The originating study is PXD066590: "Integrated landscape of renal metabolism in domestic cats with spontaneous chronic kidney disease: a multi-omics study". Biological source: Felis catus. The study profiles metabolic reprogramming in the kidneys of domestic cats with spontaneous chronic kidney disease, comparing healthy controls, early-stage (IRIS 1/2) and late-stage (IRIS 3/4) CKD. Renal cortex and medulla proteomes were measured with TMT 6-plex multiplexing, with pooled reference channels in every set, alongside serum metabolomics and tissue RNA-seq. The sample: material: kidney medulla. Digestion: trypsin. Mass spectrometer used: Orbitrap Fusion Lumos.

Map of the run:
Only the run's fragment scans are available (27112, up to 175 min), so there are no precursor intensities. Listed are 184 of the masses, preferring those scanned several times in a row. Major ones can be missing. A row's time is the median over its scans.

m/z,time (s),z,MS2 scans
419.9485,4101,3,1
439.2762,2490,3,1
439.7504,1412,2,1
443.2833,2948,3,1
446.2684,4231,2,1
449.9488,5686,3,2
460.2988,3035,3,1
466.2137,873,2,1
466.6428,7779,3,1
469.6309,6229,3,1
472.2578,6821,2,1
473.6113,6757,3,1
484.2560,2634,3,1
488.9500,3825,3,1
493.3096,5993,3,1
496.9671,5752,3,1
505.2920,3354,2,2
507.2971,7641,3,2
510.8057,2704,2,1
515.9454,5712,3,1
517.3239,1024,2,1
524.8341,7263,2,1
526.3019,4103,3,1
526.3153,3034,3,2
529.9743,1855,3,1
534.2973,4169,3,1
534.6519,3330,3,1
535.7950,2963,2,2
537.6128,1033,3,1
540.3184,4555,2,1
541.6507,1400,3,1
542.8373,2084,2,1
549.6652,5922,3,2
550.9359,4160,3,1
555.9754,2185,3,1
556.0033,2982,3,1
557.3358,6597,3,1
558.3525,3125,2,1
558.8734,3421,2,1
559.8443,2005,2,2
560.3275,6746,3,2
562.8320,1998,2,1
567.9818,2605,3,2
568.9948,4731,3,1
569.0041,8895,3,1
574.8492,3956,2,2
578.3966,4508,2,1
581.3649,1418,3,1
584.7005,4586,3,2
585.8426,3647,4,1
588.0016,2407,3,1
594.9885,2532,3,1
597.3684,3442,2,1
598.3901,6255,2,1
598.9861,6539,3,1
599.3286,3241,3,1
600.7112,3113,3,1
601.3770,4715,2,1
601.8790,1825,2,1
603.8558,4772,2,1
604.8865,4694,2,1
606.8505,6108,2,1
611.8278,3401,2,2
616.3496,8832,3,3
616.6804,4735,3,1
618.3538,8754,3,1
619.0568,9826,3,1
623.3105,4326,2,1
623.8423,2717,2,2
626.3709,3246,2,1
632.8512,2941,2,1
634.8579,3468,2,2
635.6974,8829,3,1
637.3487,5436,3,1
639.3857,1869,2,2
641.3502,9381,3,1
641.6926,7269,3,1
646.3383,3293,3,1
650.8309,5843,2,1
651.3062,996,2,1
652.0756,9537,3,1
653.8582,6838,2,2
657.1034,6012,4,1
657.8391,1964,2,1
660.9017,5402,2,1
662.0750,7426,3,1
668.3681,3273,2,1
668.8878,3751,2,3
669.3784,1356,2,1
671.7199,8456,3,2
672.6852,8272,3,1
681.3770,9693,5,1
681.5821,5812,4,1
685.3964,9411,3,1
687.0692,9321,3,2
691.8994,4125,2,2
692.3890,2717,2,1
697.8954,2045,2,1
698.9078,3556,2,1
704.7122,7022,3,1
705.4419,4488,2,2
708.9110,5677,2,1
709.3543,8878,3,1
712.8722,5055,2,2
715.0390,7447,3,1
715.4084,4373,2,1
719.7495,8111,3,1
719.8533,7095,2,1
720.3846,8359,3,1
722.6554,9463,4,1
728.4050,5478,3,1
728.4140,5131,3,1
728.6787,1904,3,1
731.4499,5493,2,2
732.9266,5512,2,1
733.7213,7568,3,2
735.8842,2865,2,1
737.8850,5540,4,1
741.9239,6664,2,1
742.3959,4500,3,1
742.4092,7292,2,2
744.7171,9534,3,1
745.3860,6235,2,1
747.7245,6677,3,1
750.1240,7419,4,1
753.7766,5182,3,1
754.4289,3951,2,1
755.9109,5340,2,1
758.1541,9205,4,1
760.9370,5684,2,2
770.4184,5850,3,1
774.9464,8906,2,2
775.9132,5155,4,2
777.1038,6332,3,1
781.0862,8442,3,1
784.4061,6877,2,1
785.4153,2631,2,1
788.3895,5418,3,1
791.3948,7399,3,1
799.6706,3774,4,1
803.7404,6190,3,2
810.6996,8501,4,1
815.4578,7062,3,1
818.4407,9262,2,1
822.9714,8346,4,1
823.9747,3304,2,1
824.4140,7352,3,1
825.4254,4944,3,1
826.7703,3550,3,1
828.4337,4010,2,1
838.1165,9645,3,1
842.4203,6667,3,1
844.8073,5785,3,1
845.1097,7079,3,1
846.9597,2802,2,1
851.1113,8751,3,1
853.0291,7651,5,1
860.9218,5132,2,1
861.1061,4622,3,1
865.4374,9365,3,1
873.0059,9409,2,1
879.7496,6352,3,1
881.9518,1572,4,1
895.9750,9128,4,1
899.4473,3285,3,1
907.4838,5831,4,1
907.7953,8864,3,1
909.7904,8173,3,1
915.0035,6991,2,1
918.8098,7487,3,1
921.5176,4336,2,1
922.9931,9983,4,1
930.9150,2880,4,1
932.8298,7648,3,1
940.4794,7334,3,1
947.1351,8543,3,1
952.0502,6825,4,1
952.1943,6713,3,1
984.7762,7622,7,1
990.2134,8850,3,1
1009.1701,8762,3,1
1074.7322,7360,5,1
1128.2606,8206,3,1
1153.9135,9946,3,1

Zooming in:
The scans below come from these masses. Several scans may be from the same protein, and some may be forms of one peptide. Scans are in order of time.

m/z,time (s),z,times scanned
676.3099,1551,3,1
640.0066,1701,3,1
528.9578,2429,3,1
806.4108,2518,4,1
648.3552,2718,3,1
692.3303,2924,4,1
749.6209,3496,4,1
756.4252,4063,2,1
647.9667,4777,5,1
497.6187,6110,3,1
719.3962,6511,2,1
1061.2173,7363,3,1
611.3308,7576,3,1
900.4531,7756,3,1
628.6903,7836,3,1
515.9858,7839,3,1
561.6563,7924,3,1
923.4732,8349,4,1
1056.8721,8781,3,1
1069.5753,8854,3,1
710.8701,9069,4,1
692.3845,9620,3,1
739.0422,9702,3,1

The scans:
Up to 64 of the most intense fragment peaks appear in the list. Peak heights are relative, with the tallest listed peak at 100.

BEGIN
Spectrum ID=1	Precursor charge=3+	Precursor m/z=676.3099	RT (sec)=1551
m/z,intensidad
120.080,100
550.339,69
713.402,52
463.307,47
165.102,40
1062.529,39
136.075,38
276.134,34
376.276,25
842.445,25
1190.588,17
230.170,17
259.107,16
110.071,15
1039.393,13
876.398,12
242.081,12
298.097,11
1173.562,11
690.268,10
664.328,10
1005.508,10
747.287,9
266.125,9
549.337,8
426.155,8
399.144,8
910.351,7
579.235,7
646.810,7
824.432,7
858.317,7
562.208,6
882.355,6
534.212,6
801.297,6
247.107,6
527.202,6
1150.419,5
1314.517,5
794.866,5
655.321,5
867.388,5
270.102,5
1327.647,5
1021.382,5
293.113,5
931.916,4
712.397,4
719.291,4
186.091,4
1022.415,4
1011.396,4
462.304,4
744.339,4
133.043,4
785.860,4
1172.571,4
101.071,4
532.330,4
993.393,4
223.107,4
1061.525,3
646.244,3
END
Peak annotations:
y1 +K(+229.16)	376.276
y2 +S	463.307
y3 +S	550.339
y4 +Y	713.402
y5 +E	842.445
y6 +Y	1005.508
y7 +G	1062.529
y8 +Q	1190.588
y9 +H	1327.647
y9 2+	664.328
y10 2+ +C(+57.02)	744.339
y11 2+ +T	794.866
y12 2+ +Y	876.398
b2 +FQ	276.134
b8	1022.415
b10 +YE	1314.517
y3-H2O	532.330
y5-H2O	824.432
y8-H2O	1172.571
y8-NH3	1173.562
y9-H2O 2+	655.321
y11-H2O 2+	785.860
y12-H2O 2+	867.388
y13-NH3 2+	931.916
b2-NH3	259.107
int. HQ	266.125
int. C(+57.02)H-CO	270.102
int. YE	293.113
int. C(+57.02)H	298.097
int. TC(+57.02)H	399.144
int. C(+57.02)HQ	426.155
int. TC(+57.02)HQ	527.202
int. YTC(+57.02)H	562.208
immonium Q	101.071
immonium H	110.071
immonium F	120.080
immonium C(cam)	133.043
immonium Y	136.075
whole tag	230.170
Shortlist:
* FQYTC(+57.02)HQGYEYSSK(+229.16) (99%)

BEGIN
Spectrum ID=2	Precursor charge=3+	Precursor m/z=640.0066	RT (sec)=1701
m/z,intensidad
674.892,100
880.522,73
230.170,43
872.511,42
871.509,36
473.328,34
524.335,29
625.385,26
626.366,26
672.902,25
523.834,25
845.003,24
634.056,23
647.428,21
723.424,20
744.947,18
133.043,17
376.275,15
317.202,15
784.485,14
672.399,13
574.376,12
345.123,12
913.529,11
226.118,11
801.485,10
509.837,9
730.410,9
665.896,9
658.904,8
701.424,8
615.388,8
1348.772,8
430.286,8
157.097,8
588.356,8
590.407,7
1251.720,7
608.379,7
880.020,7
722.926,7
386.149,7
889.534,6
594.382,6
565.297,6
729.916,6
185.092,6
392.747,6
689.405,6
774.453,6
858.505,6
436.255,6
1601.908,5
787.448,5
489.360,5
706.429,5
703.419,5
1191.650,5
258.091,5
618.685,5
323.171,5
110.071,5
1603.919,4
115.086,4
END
Peak annotations:
y1 +K(+229.16)	376.275
y2 +I	489.360
y3 +T	590.407
y4 +G	647.428
y5 +H	784.485
y5 2+	392.747
y6 +E	913.529
y9 +PQI	1251.720
y9 2+	626.366
y10 +P	1348.772
y10 2+	674.892
y12 2+ +PQ	787.448
b2 +SP	185.092
b3 +C(+57.02)	345.123
y11-H2O 2+	729.916
y11-NH3 2+	730.410
a2	157.097
int. PQP	323.171
int. C(+57.02)PQ	386.149
int. PPQI	436.255
int. PPQIE	565.297
immonium H	110.071
immonium C(cam)	133.043
whole tag	230.170
Shortlist:
* SPC(+57.02)PQPPQIEHGTIK(+229.16) (99%)

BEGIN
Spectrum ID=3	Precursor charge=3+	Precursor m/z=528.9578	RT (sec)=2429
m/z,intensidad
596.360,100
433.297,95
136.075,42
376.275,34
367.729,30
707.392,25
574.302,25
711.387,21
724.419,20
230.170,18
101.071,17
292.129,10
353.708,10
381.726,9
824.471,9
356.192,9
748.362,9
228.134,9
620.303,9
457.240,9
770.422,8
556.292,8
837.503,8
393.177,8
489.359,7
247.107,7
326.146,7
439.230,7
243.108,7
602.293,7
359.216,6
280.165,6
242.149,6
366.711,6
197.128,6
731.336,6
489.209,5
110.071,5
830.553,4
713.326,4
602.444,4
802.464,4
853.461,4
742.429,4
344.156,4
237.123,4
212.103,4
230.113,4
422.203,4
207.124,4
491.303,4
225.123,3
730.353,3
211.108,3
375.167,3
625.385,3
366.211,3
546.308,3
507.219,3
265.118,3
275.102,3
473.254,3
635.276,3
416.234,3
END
Peak annotations:
y1 +K(+229.16)	376.275
y2 +G	433.297
y3 +Y	596.360
y4 +Q	724.419
y5 +L	837.503
b2 +IN	228.134
b3 +Q	356.192
b4 +T	457.240
b5 +Y	620.303
b6 +Q	748.362
y4-NH3	707.392
b2-NH3	211.108
b4-H2O	439.230
b5-H2O	602.293
b6-H2O	730.353
b6-NH3	731.336
int. QT-H2O	212.103
int. QT	230.113
int. TY-CO	237.123
int. QL	242.149
int. NQ	243.108
int. TY-H2O	247.107
int. TY	265.118
int. YQ	292.129
int. NQT-H2O	326.146
int. NQT	344.156
int. QTY-H2O	375.167
int. QTY	393.177
int. NQTY	507.219
immonium Q	101.071
immonium Y	136.075
whole tag	230.170
Shortlist:
* INQTYQLQYGK(+229.16) (99%)

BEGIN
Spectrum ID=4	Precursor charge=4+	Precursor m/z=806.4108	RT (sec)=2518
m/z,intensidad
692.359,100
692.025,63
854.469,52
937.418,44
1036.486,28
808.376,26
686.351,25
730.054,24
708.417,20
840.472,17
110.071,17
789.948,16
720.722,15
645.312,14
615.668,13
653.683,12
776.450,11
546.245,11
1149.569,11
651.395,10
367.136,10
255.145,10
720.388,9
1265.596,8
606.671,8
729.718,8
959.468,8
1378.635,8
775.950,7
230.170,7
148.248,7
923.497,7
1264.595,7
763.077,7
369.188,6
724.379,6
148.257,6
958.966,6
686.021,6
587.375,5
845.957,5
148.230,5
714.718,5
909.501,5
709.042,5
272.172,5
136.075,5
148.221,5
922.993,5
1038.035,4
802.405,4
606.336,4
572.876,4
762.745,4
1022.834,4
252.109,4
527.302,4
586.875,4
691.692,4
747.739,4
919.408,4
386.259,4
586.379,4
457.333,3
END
Peak annotations:
y2 +PR	272.172
y4 +C(+57.02)N	546.245
y5 +V	645.312
y6 +Y	808.376
y7 +E	937.418
y8 +V	1036.486
y9 +L	1149.569
y10 +D	1264.595
y11 +N	1378.635
b2 +VK(+229.16)	457.333
b3 +E	586.379
b6 2+ +TQK(+229.16)	586.875
b7 2+ +E	651.395
b8 2+ +N	708.417
b9 2+ +Y	789.948
b10 2+ +E	854.469
b11 2+ +H	922.993
b11 3+	615.668
b12 3+ +N	653.683
b13 3+ +D	692.025
b14 3+ +L	729.718
b15 3+ +V	762.745
y2-NH3	255.145
y3-NH3	369.188
y7-H2O	919.408
b10-NH3 2+	845.957
int. HN	252.109
int. HND	367.136
int. TQK(+229.16)	587.375
immonium H	110.071
immonium Y	136.075
whole tag	230.170
b13 3+ isotope	692.359
b15 3+ isotope	763.077
b11 2+ isotope	923.497
y10 isotope	1265.596
Shortlist:
* VK(+229.16)ETQK(+229.16)ENYEHNDLVEYVC(+57.02)NPR (99%)

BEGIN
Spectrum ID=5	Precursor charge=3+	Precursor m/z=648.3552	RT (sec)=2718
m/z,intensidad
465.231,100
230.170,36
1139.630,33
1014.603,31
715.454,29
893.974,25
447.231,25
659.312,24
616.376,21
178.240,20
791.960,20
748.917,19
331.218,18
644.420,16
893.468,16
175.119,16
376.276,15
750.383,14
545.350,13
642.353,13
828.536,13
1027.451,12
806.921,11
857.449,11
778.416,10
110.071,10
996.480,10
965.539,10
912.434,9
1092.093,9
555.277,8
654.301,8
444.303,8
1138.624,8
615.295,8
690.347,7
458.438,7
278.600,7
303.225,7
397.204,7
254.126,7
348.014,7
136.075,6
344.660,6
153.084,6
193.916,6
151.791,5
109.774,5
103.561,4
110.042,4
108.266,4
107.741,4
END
Peak annotations:
y1 +R	175.119
y4 +NTG	447.231
y6 +PD	659.312
y9 2+ +GGR	465.231
y15 2+	750.383
y16 2+ +I	806.921
b1 +(+229.16)-T	331.218
b2 +I	444.303
b3 +T	545.350
b4 +V	644.420
b5 +A	715.454
b6 +L	828.536
b8 +AD	1014.603
b13 2+	748.917
y9-NH3	912.434
y10-NH3	1027.451
a1	303.225
prec-H2O 3+	642.353
whole tag	230.170
Shortlist:
* (+229.16)-TITVALADGGRPDNTGR (99%)

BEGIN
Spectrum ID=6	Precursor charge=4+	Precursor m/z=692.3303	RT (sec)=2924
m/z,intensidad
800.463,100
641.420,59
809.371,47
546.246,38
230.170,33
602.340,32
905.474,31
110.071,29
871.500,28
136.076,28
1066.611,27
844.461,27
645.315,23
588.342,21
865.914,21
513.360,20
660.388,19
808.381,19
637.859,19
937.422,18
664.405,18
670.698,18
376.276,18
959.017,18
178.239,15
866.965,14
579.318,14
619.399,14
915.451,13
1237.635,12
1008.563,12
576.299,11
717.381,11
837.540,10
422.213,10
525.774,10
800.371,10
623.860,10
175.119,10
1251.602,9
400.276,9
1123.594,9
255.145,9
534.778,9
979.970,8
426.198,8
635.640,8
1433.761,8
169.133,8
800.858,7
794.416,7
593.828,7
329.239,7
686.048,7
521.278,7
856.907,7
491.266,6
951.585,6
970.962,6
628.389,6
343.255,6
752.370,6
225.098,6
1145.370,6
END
Compared with scan 4, this peptide measures about 456.32 Da lighter. The peaks in common include scan 4's y4, y5, y6 and y7.
Peak annotations:
y1 +R	175.119
y4 +C(+57.02)NP	546.246
y5 +V	645.315
y6 +Y	808.381
y7 +E	937.422
b8	1251.602
b11 2+ +HND	809.371
b12 2+ +L	865.914
b13 2+ +V	915.451
b14 2+ +E	979.970
y2-NH3	255.145
b11-H2O 2+	800.371
b11-NH3 2+	800.858
b12-H2O 2+	856.907
b14-H2O 2+	970.962
immonium H	110.071
immonium Y	136.076
whole tag	230.170
Shortlist:
* ETQK(+229.16)ENYEHNDLVEYVC(+57.02)NPR (90%)

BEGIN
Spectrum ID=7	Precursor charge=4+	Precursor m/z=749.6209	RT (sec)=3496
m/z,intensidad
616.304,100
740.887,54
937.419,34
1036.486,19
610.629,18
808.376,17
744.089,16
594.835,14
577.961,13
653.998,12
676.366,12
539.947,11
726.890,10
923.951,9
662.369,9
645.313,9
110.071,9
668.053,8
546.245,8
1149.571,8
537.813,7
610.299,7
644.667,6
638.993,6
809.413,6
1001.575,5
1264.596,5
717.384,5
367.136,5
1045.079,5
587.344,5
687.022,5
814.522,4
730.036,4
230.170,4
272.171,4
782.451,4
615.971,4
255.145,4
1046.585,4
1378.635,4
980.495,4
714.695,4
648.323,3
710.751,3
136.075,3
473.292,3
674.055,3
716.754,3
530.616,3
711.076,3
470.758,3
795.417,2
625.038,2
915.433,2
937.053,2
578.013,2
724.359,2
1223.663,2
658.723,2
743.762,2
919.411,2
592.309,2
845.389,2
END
Compared with scan 6, the neutral mass is about 229.16 Da heavier. The peaks in common include scan 6's y4, y5, y6 and y7. Shifted by that mass, divided by the ion's charge: that scan's b11 2+ to 923.951, b12 2+ to 980.495.
Peak annotations:
y2 +PR	272.171
y4 +C(+57.02)N	546.245
y5 +V	645.313
y6 +Y	808.376
y7 +E	937.419
y8 +V	1036.486
y9 +L	1149.571
y10 +D	1264.596
y11 +N	1378.635
b4 2+	473.292
b5 2+ +E	537.813
b6 2+ +N	594.835
b7 2+ +Y	676.366
b8 2+ +E	740.887
b9 2+ +H	809.413
b9 3+	539.947
b10 3+ +N	577.961
b11 2+ +D	923.951
b11 3+	616.304
b12 2+ +L	980.495
b12 3+	653.998
b13 3+ +V	687.022
b14 3+ +E	730.036
y2-NH3	255.145
y7-H2O	919.411
b11-NH3 2+	915.433
int. HND	367.136
immonium H	110.071
immonium Y	136.075
whole tag	230.170
Shortlist:
* (+229.16)-ETQK(+229.16)ENYEHNDLVEYVC(+57.02)NPR (99%)

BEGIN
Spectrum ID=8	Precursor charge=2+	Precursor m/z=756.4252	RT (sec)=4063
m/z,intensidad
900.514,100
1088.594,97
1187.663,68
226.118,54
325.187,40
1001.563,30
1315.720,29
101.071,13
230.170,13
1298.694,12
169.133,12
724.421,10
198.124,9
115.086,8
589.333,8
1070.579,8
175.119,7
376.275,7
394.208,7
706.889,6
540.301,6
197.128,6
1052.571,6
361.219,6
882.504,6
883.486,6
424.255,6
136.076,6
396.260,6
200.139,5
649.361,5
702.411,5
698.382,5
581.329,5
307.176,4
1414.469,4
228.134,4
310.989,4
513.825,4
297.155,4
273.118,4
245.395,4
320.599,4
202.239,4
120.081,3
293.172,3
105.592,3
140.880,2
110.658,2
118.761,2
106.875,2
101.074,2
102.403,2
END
Peak annotations: no assignments
Shortlist: no peptide assigned

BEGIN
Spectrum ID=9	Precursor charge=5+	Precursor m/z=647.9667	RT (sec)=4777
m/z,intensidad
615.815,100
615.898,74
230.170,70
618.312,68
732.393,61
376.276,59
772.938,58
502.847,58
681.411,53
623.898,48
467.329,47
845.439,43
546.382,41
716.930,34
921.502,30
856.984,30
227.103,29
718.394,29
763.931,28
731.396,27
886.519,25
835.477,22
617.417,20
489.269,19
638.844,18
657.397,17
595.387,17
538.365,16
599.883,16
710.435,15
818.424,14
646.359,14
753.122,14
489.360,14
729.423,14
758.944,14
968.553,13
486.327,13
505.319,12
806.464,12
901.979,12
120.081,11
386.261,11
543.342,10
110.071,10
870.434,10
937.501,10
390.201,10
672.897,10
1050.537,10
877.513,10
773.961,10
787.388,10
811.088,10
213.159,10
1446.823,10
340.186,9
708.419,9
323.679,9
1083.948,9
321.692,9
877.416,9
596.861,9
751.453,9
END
Peak annotations:
y1 +K(+229.16)	376.276
y4 2+ +SLK(+229.16)	467.329
y5 2+ +A	502.847
y6 2+ +A	538.365
y7 2+ +N	595.387
y8 2+ +G	623.898
y9 2+ +N(+0.98)	681.411
y10 2+ +A	716.930
y13 2+ +PEI	886.519
y14 3+ +K(+229.16)	710.435
y15 3+ +Q	753.122
y16 3+ +C(+57.02)	806.464
y17 3+ +S	835.477
b1 +(+229.16)-C(+57.02)	390.201
b2 +V	489.269
b3 +E	618.312
b4 +I	731.396
b5 +S	818.424
b8 2+ +C(+57.02)QK(+229.16)	732.393
b10 2+ +PE	845.439
b11 2+ +I	901.979
b12 2+ +A	937.501
y9-NH3 2+	672.897
y10-NH3 2+	708.419
y13-H2O 2+	877.513
int. PE	227.103
int. PEI	340.186
int. QK(+229.16)	486.327
whole tag	230.170
Shortlist:
* (+229.16)-C(+57.02)VEISC(+57.02)QK(+229.16)PEIAN(+0.98)GNAASLK(+229.16)K(+229.16) at M+1 (90%)

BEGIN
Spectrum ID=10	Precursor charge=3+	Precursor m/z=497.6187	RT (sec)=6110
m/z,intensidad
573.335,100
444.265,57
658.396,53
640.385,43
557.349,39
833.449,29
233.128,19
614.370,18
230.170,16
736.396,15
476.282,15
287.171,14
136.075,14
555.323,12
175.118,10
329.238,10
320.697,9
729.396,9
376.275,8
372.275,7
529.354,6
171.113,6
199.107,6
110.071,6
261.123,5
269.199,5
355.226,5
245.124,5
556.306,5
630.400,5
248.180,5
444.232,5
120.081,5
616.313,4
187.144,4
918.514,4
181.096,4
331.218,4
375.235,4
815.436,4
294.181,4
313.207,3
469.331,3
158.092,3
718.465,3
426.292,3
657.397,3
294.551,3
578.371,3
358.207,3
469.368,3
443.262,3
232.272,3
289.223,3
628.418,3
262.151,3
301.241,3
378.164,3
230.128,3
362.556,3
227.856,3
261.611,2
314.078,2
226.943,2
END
Peak annotations:
y1 +R	175.118
y2 +S	262.151
y3 +I	375.235
y4 +T	476.282
y5 +P	573.335
y5 2+	287.171
y6 +Y	736.396
y7 +P	833.449
b1 +(+229.16)-V	329.238
b2 +D	444.265
b3 +L	557.349
b4 +T	658.396
b6 +PY	918.514
y1-NH3	158.092
y2-NH3	245.124
y3-NH3	358.207
y5-H2O	555.323
y5-NH3	556.306
y7-H2O	815.436
b4-H2O	640.385
a1	301.241
a3	529.354
a4	630.400
int. TP-CO	171.113
int. TP-H2O	181.096
int. TP	199.107
int. PY-CO	233.128
int. PY	261.123
immonium Y	136.075
whole tag	230.170
Shortlist:
* (+229.16)-VDLTPYPTISR (99%)

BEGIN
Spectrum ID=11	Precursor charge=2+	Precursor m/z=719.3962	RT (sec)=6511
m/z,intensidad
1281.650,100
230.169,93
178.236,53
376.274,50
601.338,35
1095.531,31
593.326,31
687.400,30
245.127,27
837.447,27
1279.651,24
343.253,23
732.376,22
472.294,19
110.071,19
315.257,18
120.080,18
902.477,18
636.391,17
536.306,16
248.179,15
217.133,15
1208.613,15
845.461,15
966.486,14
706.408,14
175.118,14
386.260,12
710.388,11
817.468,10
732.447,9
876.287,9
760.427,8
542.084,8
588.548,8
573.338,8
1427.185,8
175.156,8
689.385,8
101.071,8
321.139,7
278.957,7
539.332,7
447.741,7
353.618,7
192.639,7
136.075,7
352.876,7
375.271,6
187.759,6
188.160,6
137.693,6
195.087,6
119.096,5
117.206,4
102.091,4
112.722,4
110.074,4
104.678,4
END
Peak annotations:
y1 +K(+229.16)	376.274
y2 +C(+57.02)	536.306
y3 +G	593.326
y4 +L	706.408
y5 +M	837.447
y6 +E	966.486
y7 +E	1095.531
b1 +(+229.16)-L	343.253
b2 +E	472.294
b3 +E	601.338
b4 +M	732.376
b5 +L	845.461
b6 +G	902.477
y4-NH3	689.385
a1	315.257
a3	573.338
a5	817.468
prec-H2O 2+	710.388
whole tag	230.169
Shortlist:
* (+229.16)-LEEMLGC(+57.02)K(+229.16) (99%)

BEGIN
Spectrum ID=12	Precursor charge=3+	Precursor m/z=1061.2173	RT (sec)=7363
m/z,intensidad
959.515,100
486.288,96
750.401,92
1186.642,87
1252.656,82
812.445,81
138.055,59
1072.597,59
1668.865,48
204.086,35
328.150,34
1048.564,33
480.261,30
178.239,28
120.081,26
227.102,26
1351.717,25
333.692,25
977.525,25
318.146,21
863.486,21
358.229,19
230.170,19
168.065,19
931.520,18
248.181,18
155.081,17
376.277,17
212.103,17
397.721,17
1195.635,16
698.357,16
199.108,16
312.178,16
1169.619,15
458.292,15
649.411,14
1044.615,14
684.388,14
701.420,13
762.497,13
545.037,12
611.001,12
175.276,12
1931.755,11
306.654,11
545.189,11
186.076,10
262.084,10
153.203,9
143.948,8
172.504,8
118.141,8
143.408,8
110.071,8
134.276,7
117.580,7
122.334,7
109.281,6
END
Peak annotations:
y2 +HR	312.178
y6	750.401
y7 +L	863.486
y8 +N	977.525
y9 +A	1048.564
y10 +F	1195.635
y11 +G	1252.656
y12 +V	1351.717
y15 +PGY	1668.865
b1 +(+229.16)-Q	358.229
b2 +Q	486.288
b4 +PT	684.388
b5 +Q	812.445
b6 +F	959.515
b7 +I	1072.597
b8 +N	1186.642
b8-NH3	1169.619
a2	458.292
a6	931.520
int. PG	155.081
int. PT	199.108
int. NP	212.103
int. PE	227.102
int. PGY	318.146
int. PET	328.150
immonium H	110.071
immonium F	120.081
whole tag	230.170
Shortlist:
* (+229.16)-QQPTQFINPETPGYVGFANLPNQVHR (99%)

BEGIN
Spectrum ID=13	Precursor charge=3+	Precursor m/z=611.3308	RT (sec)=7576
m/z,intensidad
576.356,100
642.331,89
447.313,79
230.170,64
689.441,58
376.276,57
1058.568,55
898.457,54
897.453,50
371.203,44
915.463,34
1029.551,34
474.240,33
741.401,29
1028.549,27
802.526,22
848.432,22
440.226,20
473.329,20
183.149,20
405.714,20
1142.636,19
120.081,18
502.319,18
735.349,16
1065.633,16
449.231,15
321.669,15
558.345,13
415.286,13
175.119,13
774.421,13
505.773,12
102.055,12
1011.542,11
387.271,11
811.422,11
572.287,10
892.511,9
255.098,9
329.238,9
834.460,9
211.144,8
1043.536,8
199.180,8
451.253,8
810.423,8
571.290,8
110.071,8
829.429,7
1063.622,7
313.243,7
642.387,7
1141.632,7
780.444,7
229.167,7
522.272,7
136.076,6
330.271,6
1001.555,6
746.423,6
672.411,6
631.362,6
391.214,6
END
Peak annotations:
y1 +R	175.119
y4 +SYF	572.287
y5 +Y	735.349
y6 +L	848.432
y8 +PI	1058.568
y11 2+ +SGK(+229.16)	780.444
b5	774.421
b12 2+	829.429
b2-H2O	255.098
a5	746.423
immonium E	102.055
immonium F	120.081
immonium Y	136.076
whole tag	230.170
Shortlist:
* (+42.01)-TESGK(+229.16)PILYSYFR (90%)

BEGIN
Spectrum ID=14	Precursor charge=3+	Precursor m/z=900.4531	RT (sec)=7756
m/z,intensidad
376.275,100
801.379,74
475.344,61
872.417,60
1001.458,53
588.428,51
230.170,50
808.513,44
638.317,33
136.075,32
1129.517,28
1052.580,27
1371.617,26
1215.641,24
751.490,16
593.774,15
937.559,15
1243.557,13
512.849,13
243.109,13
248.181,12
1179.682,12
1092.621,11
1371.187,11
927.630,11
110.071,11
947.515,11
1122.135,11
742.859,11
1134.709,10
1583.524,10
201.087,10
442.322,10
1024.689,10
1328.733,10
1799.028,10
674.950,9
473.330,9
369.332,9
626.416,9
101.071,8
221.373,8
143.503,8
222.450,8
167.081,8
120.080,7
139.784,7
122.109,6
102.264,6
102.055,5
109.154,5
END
Peak annotations:
y1 +K(+229.16)	376.275
y2 +V	475.344
y3 +L	588.428
y4 +Y	751.490
y5 +G	808.513
y6 +E	937.559
y7 +D	1052.580
y8 +Y	1215.641
y9 +I	1328.733
b3 +(+229.16)-TC(+57.02)F	638.317
b4 +Y	801.379
b5 +A	872.417
b6 +E	1001.458
b7 +Q	1129.517
b9 +GG	1243.557
b10 +Q	1371.617
int. AE	201.087
int. QGG	243.109
immonium Q	101.071
immonium E	102.055
immonium F	120.080
immonium Y	136.075
whole tag	230.170
Shortlist:
* (+229.16)-TC(+57.02)FYAEQGGQIYDEGYLVK(+229.16) (99%)

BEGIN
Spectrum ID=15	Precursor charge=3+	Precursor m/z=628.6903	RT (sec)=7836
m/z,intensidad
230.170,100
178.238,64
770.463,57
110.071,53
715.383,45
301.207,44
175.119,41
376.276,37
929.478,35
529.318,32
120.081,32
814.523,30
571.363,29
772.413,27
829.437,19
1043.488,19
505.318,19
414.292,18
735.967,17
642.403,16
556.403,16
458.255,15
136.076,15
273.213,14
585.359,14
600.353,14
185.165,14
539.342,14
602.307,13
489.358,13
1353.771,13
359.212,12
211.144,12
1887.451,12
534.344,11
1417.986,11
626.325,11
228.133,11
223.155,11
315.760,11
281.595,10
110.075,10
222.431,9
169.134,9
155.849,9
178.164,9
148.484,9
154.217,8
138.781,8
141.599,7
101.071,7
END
Peak annotations:
y1 +R	175.119
y5	602.307
y6 +L	715.383
y7 +G	772.413
y8 +G	829.437
b3 +(+229.16)-LLD	571.363
b4 +A	642.403
b5 +Q	770.463
int. GGL	228.133
immonium Q	101.071
whole tag	230.170
Shortlist:
* (+229.16)-LLDAQLATGGLVC(+57.02)PAR (98%)

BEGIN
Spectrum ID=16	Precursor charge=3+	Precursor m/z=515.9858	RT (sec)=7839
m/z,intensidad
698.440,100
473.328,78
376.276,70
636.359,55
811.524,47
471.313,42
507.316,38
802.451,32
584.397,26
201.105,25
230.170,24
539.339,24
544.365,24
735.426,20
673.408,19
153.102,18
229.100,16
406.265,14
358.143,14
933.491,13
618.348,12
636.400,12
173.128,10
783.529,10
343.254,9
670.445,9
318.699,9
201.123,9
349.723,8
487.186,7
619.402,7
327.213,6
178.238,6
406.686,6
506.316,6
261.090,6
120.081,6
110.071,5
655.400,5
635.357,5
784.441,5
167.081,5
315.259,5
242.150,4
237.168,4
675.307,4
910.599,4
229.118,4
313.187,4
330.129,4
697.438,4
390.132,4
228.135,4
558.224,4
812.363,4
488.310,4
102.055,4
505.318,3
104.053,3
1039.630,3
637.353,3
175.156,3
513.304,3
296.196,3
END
Peak annotations:
y1 +K(+229.16)	376.276
y2 +M	507.316
y3 +E	636.359
y4 +V	735.426
b1 +(+229.16)-L	343.254
b2 +Q	471.313
b3 +L	584.397
b4 +N	698.440
b5 +L	811.524
b6 +V	910.599
b7 +E	1039.630
y3-H2O	618.348
a1	315.259
a4	670.445
a5	783.529
int. VE-CO	201.123
int. LN	228.135
int. VE	229.118
int. QL	242.150
int. EM	261.090
immonium E	102.055
immonium M	104.053
whole tag	230.170
Shortlist:
* (+229.16)-LQLNLVEMK(+229.16) (99%)

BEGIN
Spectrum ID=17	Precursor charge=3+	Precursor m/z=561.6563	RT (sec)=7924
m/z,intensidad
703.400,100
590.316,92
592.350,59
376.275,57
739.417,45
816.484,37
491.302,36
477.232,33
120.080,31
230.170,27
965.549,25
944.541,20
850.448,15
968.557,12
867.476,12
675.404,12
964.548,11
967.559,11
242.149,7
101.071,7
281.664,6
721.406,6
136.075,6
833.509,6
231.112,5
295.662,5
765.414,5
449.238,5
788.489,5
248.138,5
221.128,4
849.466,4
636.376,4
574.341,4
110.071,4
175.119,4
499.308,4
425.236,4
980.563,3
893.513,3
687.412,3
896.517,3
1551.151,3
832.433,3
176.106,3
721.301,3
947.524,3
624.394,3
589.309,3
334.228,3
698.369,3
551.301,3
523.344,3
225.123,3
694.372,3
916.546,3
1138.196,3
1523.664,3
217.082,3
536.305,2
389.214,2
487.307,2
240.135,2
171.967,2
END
Peak annotations:
y1 +K(+229.16)	376.275
y2 +D	491.302
y3 +T	592.350
y4 +F	739.417
y5 +Q	867.476
y6 +L	980.563
b2 +(+229.16)-SC(+57.02)	477.232
b3 +L	590.316
b4 +L	703.400
b5 +L	816.484
b6 +Q	944.541
y3-H2O	574.341
y4-H2O	721.406
y5-H2O	849.466
y5-NH3	850.448
y5-H2O 2+	425.236
a2	449.238
a4	675.404
a5	788.489
a6	916.546
int. TD	217.082
int. LQ	242.149
immonium Q	101.071
immonium F	120.080
whole tag	230.170
Shortlist:
* (+229.16)-SC(+57.02)LLLQFTDK(+229.16) (99%)

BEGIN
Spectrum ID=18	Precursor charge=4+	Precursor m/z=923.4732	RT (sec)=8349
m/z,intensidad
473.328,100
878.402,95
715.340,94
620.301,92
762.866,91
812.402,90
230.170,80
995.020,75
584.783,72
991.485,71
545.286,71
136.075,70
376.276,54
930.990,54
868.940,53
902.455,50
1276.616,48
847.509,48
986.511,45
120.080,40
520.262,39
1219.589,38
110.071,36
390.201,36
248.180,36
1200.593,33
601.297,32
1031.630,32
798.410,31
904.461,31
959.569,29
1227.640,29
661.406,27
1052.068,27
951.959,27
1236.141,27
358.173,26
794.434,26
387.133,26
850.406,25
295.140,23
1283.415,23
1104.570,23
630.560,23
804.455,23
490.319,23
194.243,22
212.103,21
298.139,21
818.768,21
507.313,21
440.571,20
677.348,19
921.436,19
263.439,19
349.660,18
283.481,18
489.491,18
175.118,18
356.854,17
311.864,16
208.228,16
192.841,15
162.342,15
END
Peak annotations:
y1 +R	175.118
y4 +PIC(+57.02)	545.286
y6 +GK(+229.16)	959.569
y11 2+	794.434
y13 2+ +C(+57.02)I	930.990
y14 2+ +Q	995.020
y19 2+	1236.141
b1 +(+229.16)-C(+57.02)	390.201
b3 +PN	601.297
b4 +N	715.340
b5 +Y	878.402
b6 +L	991.485
b7 +L	1104.570
b8 +D	1219.589
b9 +G	1276.616
y14-NH3 2+	986.511
y19-NH3 2+	1227.640
a5	850.406
immonium Y	136.075
whole tag	230.170
Shortlist:
* (+229.16)-C(+57.02)PNNYLLDGPNTIQC(+57.02)INSQWIGK(+229.16)PIC(+57.02)R at M+1 (98%)

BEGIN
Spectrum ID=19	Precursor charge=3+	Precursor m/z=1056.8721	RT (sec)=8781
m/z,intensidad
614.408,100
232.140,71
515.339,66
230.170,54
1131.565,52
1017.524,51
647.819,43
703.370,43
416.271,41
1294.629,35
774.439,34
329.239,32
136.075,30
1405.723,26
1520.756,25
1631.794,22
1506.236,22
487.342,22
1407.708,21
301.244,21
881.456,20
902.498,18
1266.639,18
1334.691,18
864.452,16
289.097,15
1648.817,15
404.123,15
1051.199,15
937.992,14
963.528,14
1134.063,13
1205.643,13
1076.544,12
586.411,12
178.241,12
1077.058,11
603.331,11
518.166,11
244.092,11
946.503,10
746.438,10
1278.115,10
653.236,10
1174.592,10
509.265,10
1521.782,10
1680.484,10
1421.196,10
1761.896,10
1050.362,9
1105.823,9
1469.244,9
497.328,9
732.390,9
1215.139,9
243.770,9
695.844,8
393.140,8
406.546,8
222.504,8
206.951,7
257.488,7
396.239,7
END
Peak annotations:
y2 +GR	232.140
y5 +C(+57.02)K(+229.16)D	864.452
y6 +V	963.528
y8 +EI	1205.643
y8 2+	603.331
y9 +E	1334.691
y10 +A	1405.723
y10 2+	703.370
y11 +D	1520.756
y12 +Q	1648.817
y13 +I	1761.896
y13 2+	881.456
y14 2+ +I	937.992
y16 2+ +NY	1076.544
y17 2+ +D	1134.063
y19 2+ +C(+57.02)Q	1278.115
b1 +(+229.16)-V	329.239
b2 +S	416.271
b3 +V	515.339
b4 +V	614.408
b5 +C(+57.02)	774.439
b6 +Q	902.498
b7 +D	1017.524
b8 +N	1131.565
b9 +Y	1294.629
b10 +I	1407.708
b21 2+	1469.244
y6-NH3	946.503
y12-NH3	1631.794
b3-H2O	497.328
a1	301.244
a3	487.342
a4	586.411
a5	746.438
a9	1266.639
prec-NH3 3+	1051.199
int. QD	244.092
int. C(+57.02)Q	289.097
int. DNY	393.140
int. C(+57.02)QD	404.123
int. C(+57.02)QDN	518.166
int. VC(+57.02)K(+229.16)D	732.390
immonium Y	136.075
whole tag	230.170
Shortlist:
* (+229.16)-VSVVC(+57.02)QDNYIIQDAEEIVC(+57.02)K(+229.16)DGR (99%)

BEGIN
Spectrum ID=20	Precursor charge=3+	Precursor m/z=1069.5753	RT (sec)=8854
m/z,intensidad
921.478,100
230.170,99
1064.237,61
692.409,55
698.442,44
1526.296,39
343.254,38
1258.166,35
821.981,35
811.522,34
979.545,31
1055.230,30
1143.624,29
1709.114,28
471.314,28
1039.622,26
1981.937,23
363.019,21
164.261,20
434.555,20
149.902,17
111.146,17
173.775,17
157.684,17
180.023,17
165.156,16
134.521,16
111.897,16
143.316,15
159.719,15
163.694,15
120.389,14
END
Relative to scan 16, this peptide measures about 1660.77 Da heavier. Recurring here: scan 16's b1, b2, b4, b5 and b7.
Peak annotations:
y6	692.409
y9 +GGD	921.478
b1 +(+229.16)-L	343.254
b2 +Q	471.314
b4 +LN	698.442
b5 +L	811.522
b7 +VE	1039.622
b10 2+ +MK(+229.16)D	821.981
b16 2+	1143.624
b19 2+ +GGD	1258.166
whole tag	230.170
Shortlist:
* (+229.16)-LQLNLVEMK(+229.16)DENATLDGGDVLFTGR (90%)

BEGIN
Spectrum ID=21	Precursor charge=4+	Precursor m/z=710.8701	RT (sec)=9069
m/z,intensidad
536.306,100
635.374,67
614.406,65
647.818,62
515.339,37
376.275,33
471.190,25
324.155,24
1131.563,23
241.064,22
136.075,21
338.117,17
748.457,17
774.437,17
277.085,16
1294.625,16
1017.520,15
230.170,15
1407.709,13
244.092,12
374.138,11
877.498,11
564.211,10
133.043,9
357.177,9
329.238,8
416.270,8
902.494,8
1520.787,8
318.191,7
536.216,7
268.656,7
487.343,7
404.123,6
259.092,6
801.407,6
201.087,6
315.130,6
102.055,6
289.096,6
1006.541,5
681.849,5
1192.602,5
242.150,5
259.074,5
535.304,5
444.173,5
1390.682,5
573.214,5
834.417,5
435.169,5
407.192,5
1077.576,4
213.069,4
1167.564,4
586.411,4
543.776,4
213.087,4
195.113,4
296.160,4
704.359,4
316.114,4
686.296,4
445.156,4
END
Against scan 19, this peptide measures about 328.14 Da lighter. Shared peaks include that scan's b3, b4, b5, b6, b7, b8, b9 and b10. Shifted by that mass: that scan's y5 to 536.306 (y2 here), y6 to 635.374 (y3 here), y8 to 877.498 (y5 here), y9 to 1006.541 (y6 here), y10 to 1077.576 (y7 here).
Peak annotations:
y1 +K(+229.16)	376.275
y2 +C(+57.02)	536.306
y2 2+	268.656
y3 +V	635.374
y3 2+	318.191
y4 +I	748.457
y5 +E	877.498
y6 +E	1006.541
y7 +A	1077.576
y8 +D	1192.602
b1 +(+229.16)-V	329.238
b2 +S	416.270
b3 +V	515.339
b4 +V	614.406
b5 +C(+57.02)	774.437
b6 +Q	902.494
b7 +D	1017.520
b8 +N	1131.563
b9 +Y	1294.625
b10 +I	1407.709
b11 +I	1520.787
b10-NH3	1390.682
a3	487.343
a4	586.411
int. AE	201.087
int. IQ	242.150
int. QD	244.092
int. EE	259.092
int. C(+57.02)Q	289.096
int. QDA	315.130
int. DAE	316.114
int. IQD	357.177
int. C(+57.02)QD	404.123
int. QDAE	444.173
int. DAEE	445.156
immonium E	102.055
immonium C(cam)	133.043
immonium Y	136.075
whole tag	230.170
Shortlist:
* (+229.16)-VSVVC(+57.02)QDNYIIQDAEEIVC(+57.02)K(+229.16) (99%)

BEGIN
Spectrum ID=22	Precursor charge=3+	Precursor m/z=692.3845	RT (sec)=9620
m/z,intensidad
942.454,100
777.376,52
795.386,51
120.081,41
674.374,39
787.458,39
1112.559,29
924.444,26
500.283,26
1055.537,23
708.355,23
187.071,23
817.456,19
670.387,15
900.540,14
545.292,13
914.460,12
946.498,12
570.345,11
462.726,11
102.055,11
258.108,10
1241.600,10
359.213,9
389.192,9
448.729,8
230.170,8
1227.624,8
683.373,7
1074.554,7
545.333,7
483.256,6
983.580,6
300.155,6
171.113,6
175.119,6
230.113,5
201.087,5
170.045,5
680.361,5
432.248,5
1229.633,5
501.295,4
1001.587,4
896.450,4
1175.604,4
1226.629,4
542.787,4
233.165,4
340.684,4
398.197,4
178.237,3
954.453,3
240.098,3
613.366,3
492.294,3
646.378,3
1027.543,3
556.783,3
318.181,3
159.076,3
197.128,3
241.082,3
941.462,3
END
Peak annotations:
y1 +R	175.119
y4 +PVE	500.283
y5 +I	613.366
y6 +G	670.387
y7 +F	817.456
y8 +E	946.498
y9 +Q	1074.554
y10 +T	1175.604
b2 +(+229.16)-MA	432.248
b3 +L	545.333
b4 +E	674.374
b5 +L	787.458
b6 +L	900.540
b7 +T	1001.587
y4-NH3	483.256
b7-H2O	983.580
a4	646.378
int. FGI	318.181
immonium E	102.055
immonium F	120.081
whole tag	230.170
Shortlist:
* (+229.16)-MALELLTQEFGIPVER (99%)

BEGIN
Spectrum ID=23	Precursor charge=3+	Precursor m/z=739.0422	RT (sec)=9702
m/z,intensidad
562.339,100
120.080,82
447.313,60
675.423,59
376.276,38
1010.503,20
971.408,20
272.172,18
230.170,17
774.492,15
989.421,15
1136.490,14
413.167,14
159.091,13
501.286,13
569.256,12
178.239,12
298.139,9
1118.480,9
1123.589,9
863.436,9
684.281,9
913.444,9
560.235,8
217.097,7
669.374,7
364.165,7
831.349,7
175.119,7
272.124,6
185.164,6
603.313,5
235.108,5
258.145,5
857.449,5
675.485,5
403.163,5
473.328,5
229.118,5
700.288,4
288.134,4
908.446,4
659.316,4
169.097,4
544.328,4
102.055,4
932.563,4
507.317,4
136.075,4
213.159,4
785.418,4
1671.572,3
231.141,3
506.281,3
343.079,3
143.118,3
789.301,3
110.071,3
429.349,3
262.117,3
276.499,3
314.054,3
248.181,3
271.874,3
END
Peak annotations:
y1 +K(+229.16)	376.276
y2 +A	447.313
y3 +D	562.339
y4 +I	675.423
y5 +V	774.492
y7 +SA	932.563
b3 +VGD	272.124
b6 +PAE	569.256
b7 +D	684.281
b8 +F	831.349
b10 +GT	989.421
b11 +F	1136.490
y3-H2O	544.328
b10-H2O	971.408
b11-H2O	1118.480
int. PA	169.097
int. VI-CO	185.164
int. VI	213.159
int. FS-H2O	217.097
int. ID	229.118
int. FS	235.108
int. SAV	258.145
int. PAE	298.139
int. DPAE	413.167
int. PAEDF	560.235
immonium E	102.055
immonium F	120.080
whole tag	230.170
Shortlist:
* VGDPAEDFGTFFSAVIDAK(+229.16) (99%)

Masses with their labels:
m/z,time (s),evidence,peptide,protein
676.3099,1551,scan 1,FQYTC(+57.02)HQGYEYSSK(+229.16),CFH
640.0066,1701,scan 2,SPC(+57.02)PQPPQIEHGTIK(+229.16),CFH
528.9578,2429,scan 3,INQTYQLQYGK(+229.16),ANXA5
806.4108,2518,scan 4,VK(+229.16)ETQK(+229.16)ENYEHNDLVEYVC(+57.02)NPR,CFH
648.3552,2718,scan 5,(+229.16)-TITVALADGGRPDNTGR,AARS1
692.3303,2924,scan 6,ETQK(+229.16)ENYEHNDLVEYVC(+57.02)NPR,CFH
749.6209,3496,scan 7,(+229.16)-ETQK(+229.16)ENYEHNDLVEYVC(+57.02)NPR,CFH
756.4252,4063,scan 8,not assigned,-
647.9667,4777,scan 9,(+229.16)-C(+57.02)VEISC(+57.02)QK(+229.16)PEIAN(+0.98)GNAASLK(+229.16)K(+229.16) at M+1,CFH
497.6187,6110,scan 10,(+229.16)-VDLTPYPTISR,GSTZ1
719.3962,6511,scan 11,(+229.16)-LEEMLGC(+57.02)K(+229.16),GNPAT
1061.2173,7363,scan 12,(+229.16)-QQPTQFINPETPGYVGFANLPNQVHR,SEPTIN2
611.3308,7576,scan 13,(+42.01)-TESGK(+229.16)PILYSYFR,GSTZ1
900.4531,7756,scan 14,(+229.16)-TC(+57.02)FYAEQGGQIYDEGYLVK(+229.16),AARS1
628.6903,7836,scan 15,(+229.16)-LLDAQLATGGLVC(+57.02)PAR,EPPK1
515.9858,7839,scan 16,(+229.16)-LQLNLVEMK(+229.16),DDAH1
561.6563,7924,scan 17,(+229.16)-SC(+57.02)LLLQFTDK(+229.16),ATP5MC3
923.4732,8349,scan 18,(+229.16)-C(+57.02)PNNYLLDGPNTIQC(+57.02)INSQWIGK(+229.16)PIC(+57.02)R at M+1,CFH
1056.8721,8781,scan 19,(+229.16)-VSVVC(+57.02)QDNYIIQDAEEIVC(+57.02)K(+229.16)DGR,CFH
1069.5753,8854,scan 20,(+229.16)-LQLNLVEMK(+229.16)DENATLDGGDVLFTGR,DDAH1
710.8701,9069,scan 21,(+229.16)-VSVVC(+57.02)QDNYIIQDAEEIVC(+57.02)K(+229.16),CFH
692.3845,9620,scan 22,(+229.16)-MALELLTQEFGIPVER,AARS1
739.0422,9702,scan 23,VGDPAEDFGTFFSAVIDAK(+229.16),ALDH4A1

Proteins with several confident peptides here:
- Scans 1, 2, 4, 6, 7, 9, 18, 19 and 21: 8 peptides of Sushi domain-containing protein (CFH, A0ABI7ZF47). These scans cover residues 205-225, 233-246, 640-661, 834-856, 867-881 and 1025-1051 of its 1181 residues.
- Scans 5, 14 and 22: 3 peptides of Alanine--tRNA ligase (AARS1, A0ABI7WAV0). These scans cover residues 117-132, 304-320 and 532-550 of its 977 residues.
- Scans 10 and 13: 2 peptides of maleylacetoacetate isomerase (GSTZ1, A0ABI7ZNH4). These scans cover residues 2-14 and 179-189 of its 217 residues.
- Scans 16 and 20: 2 peptides of Dimethylargininase (DDAH1, A0ABI7YPM5). These scans cover residues 112-136 of its 374 residues.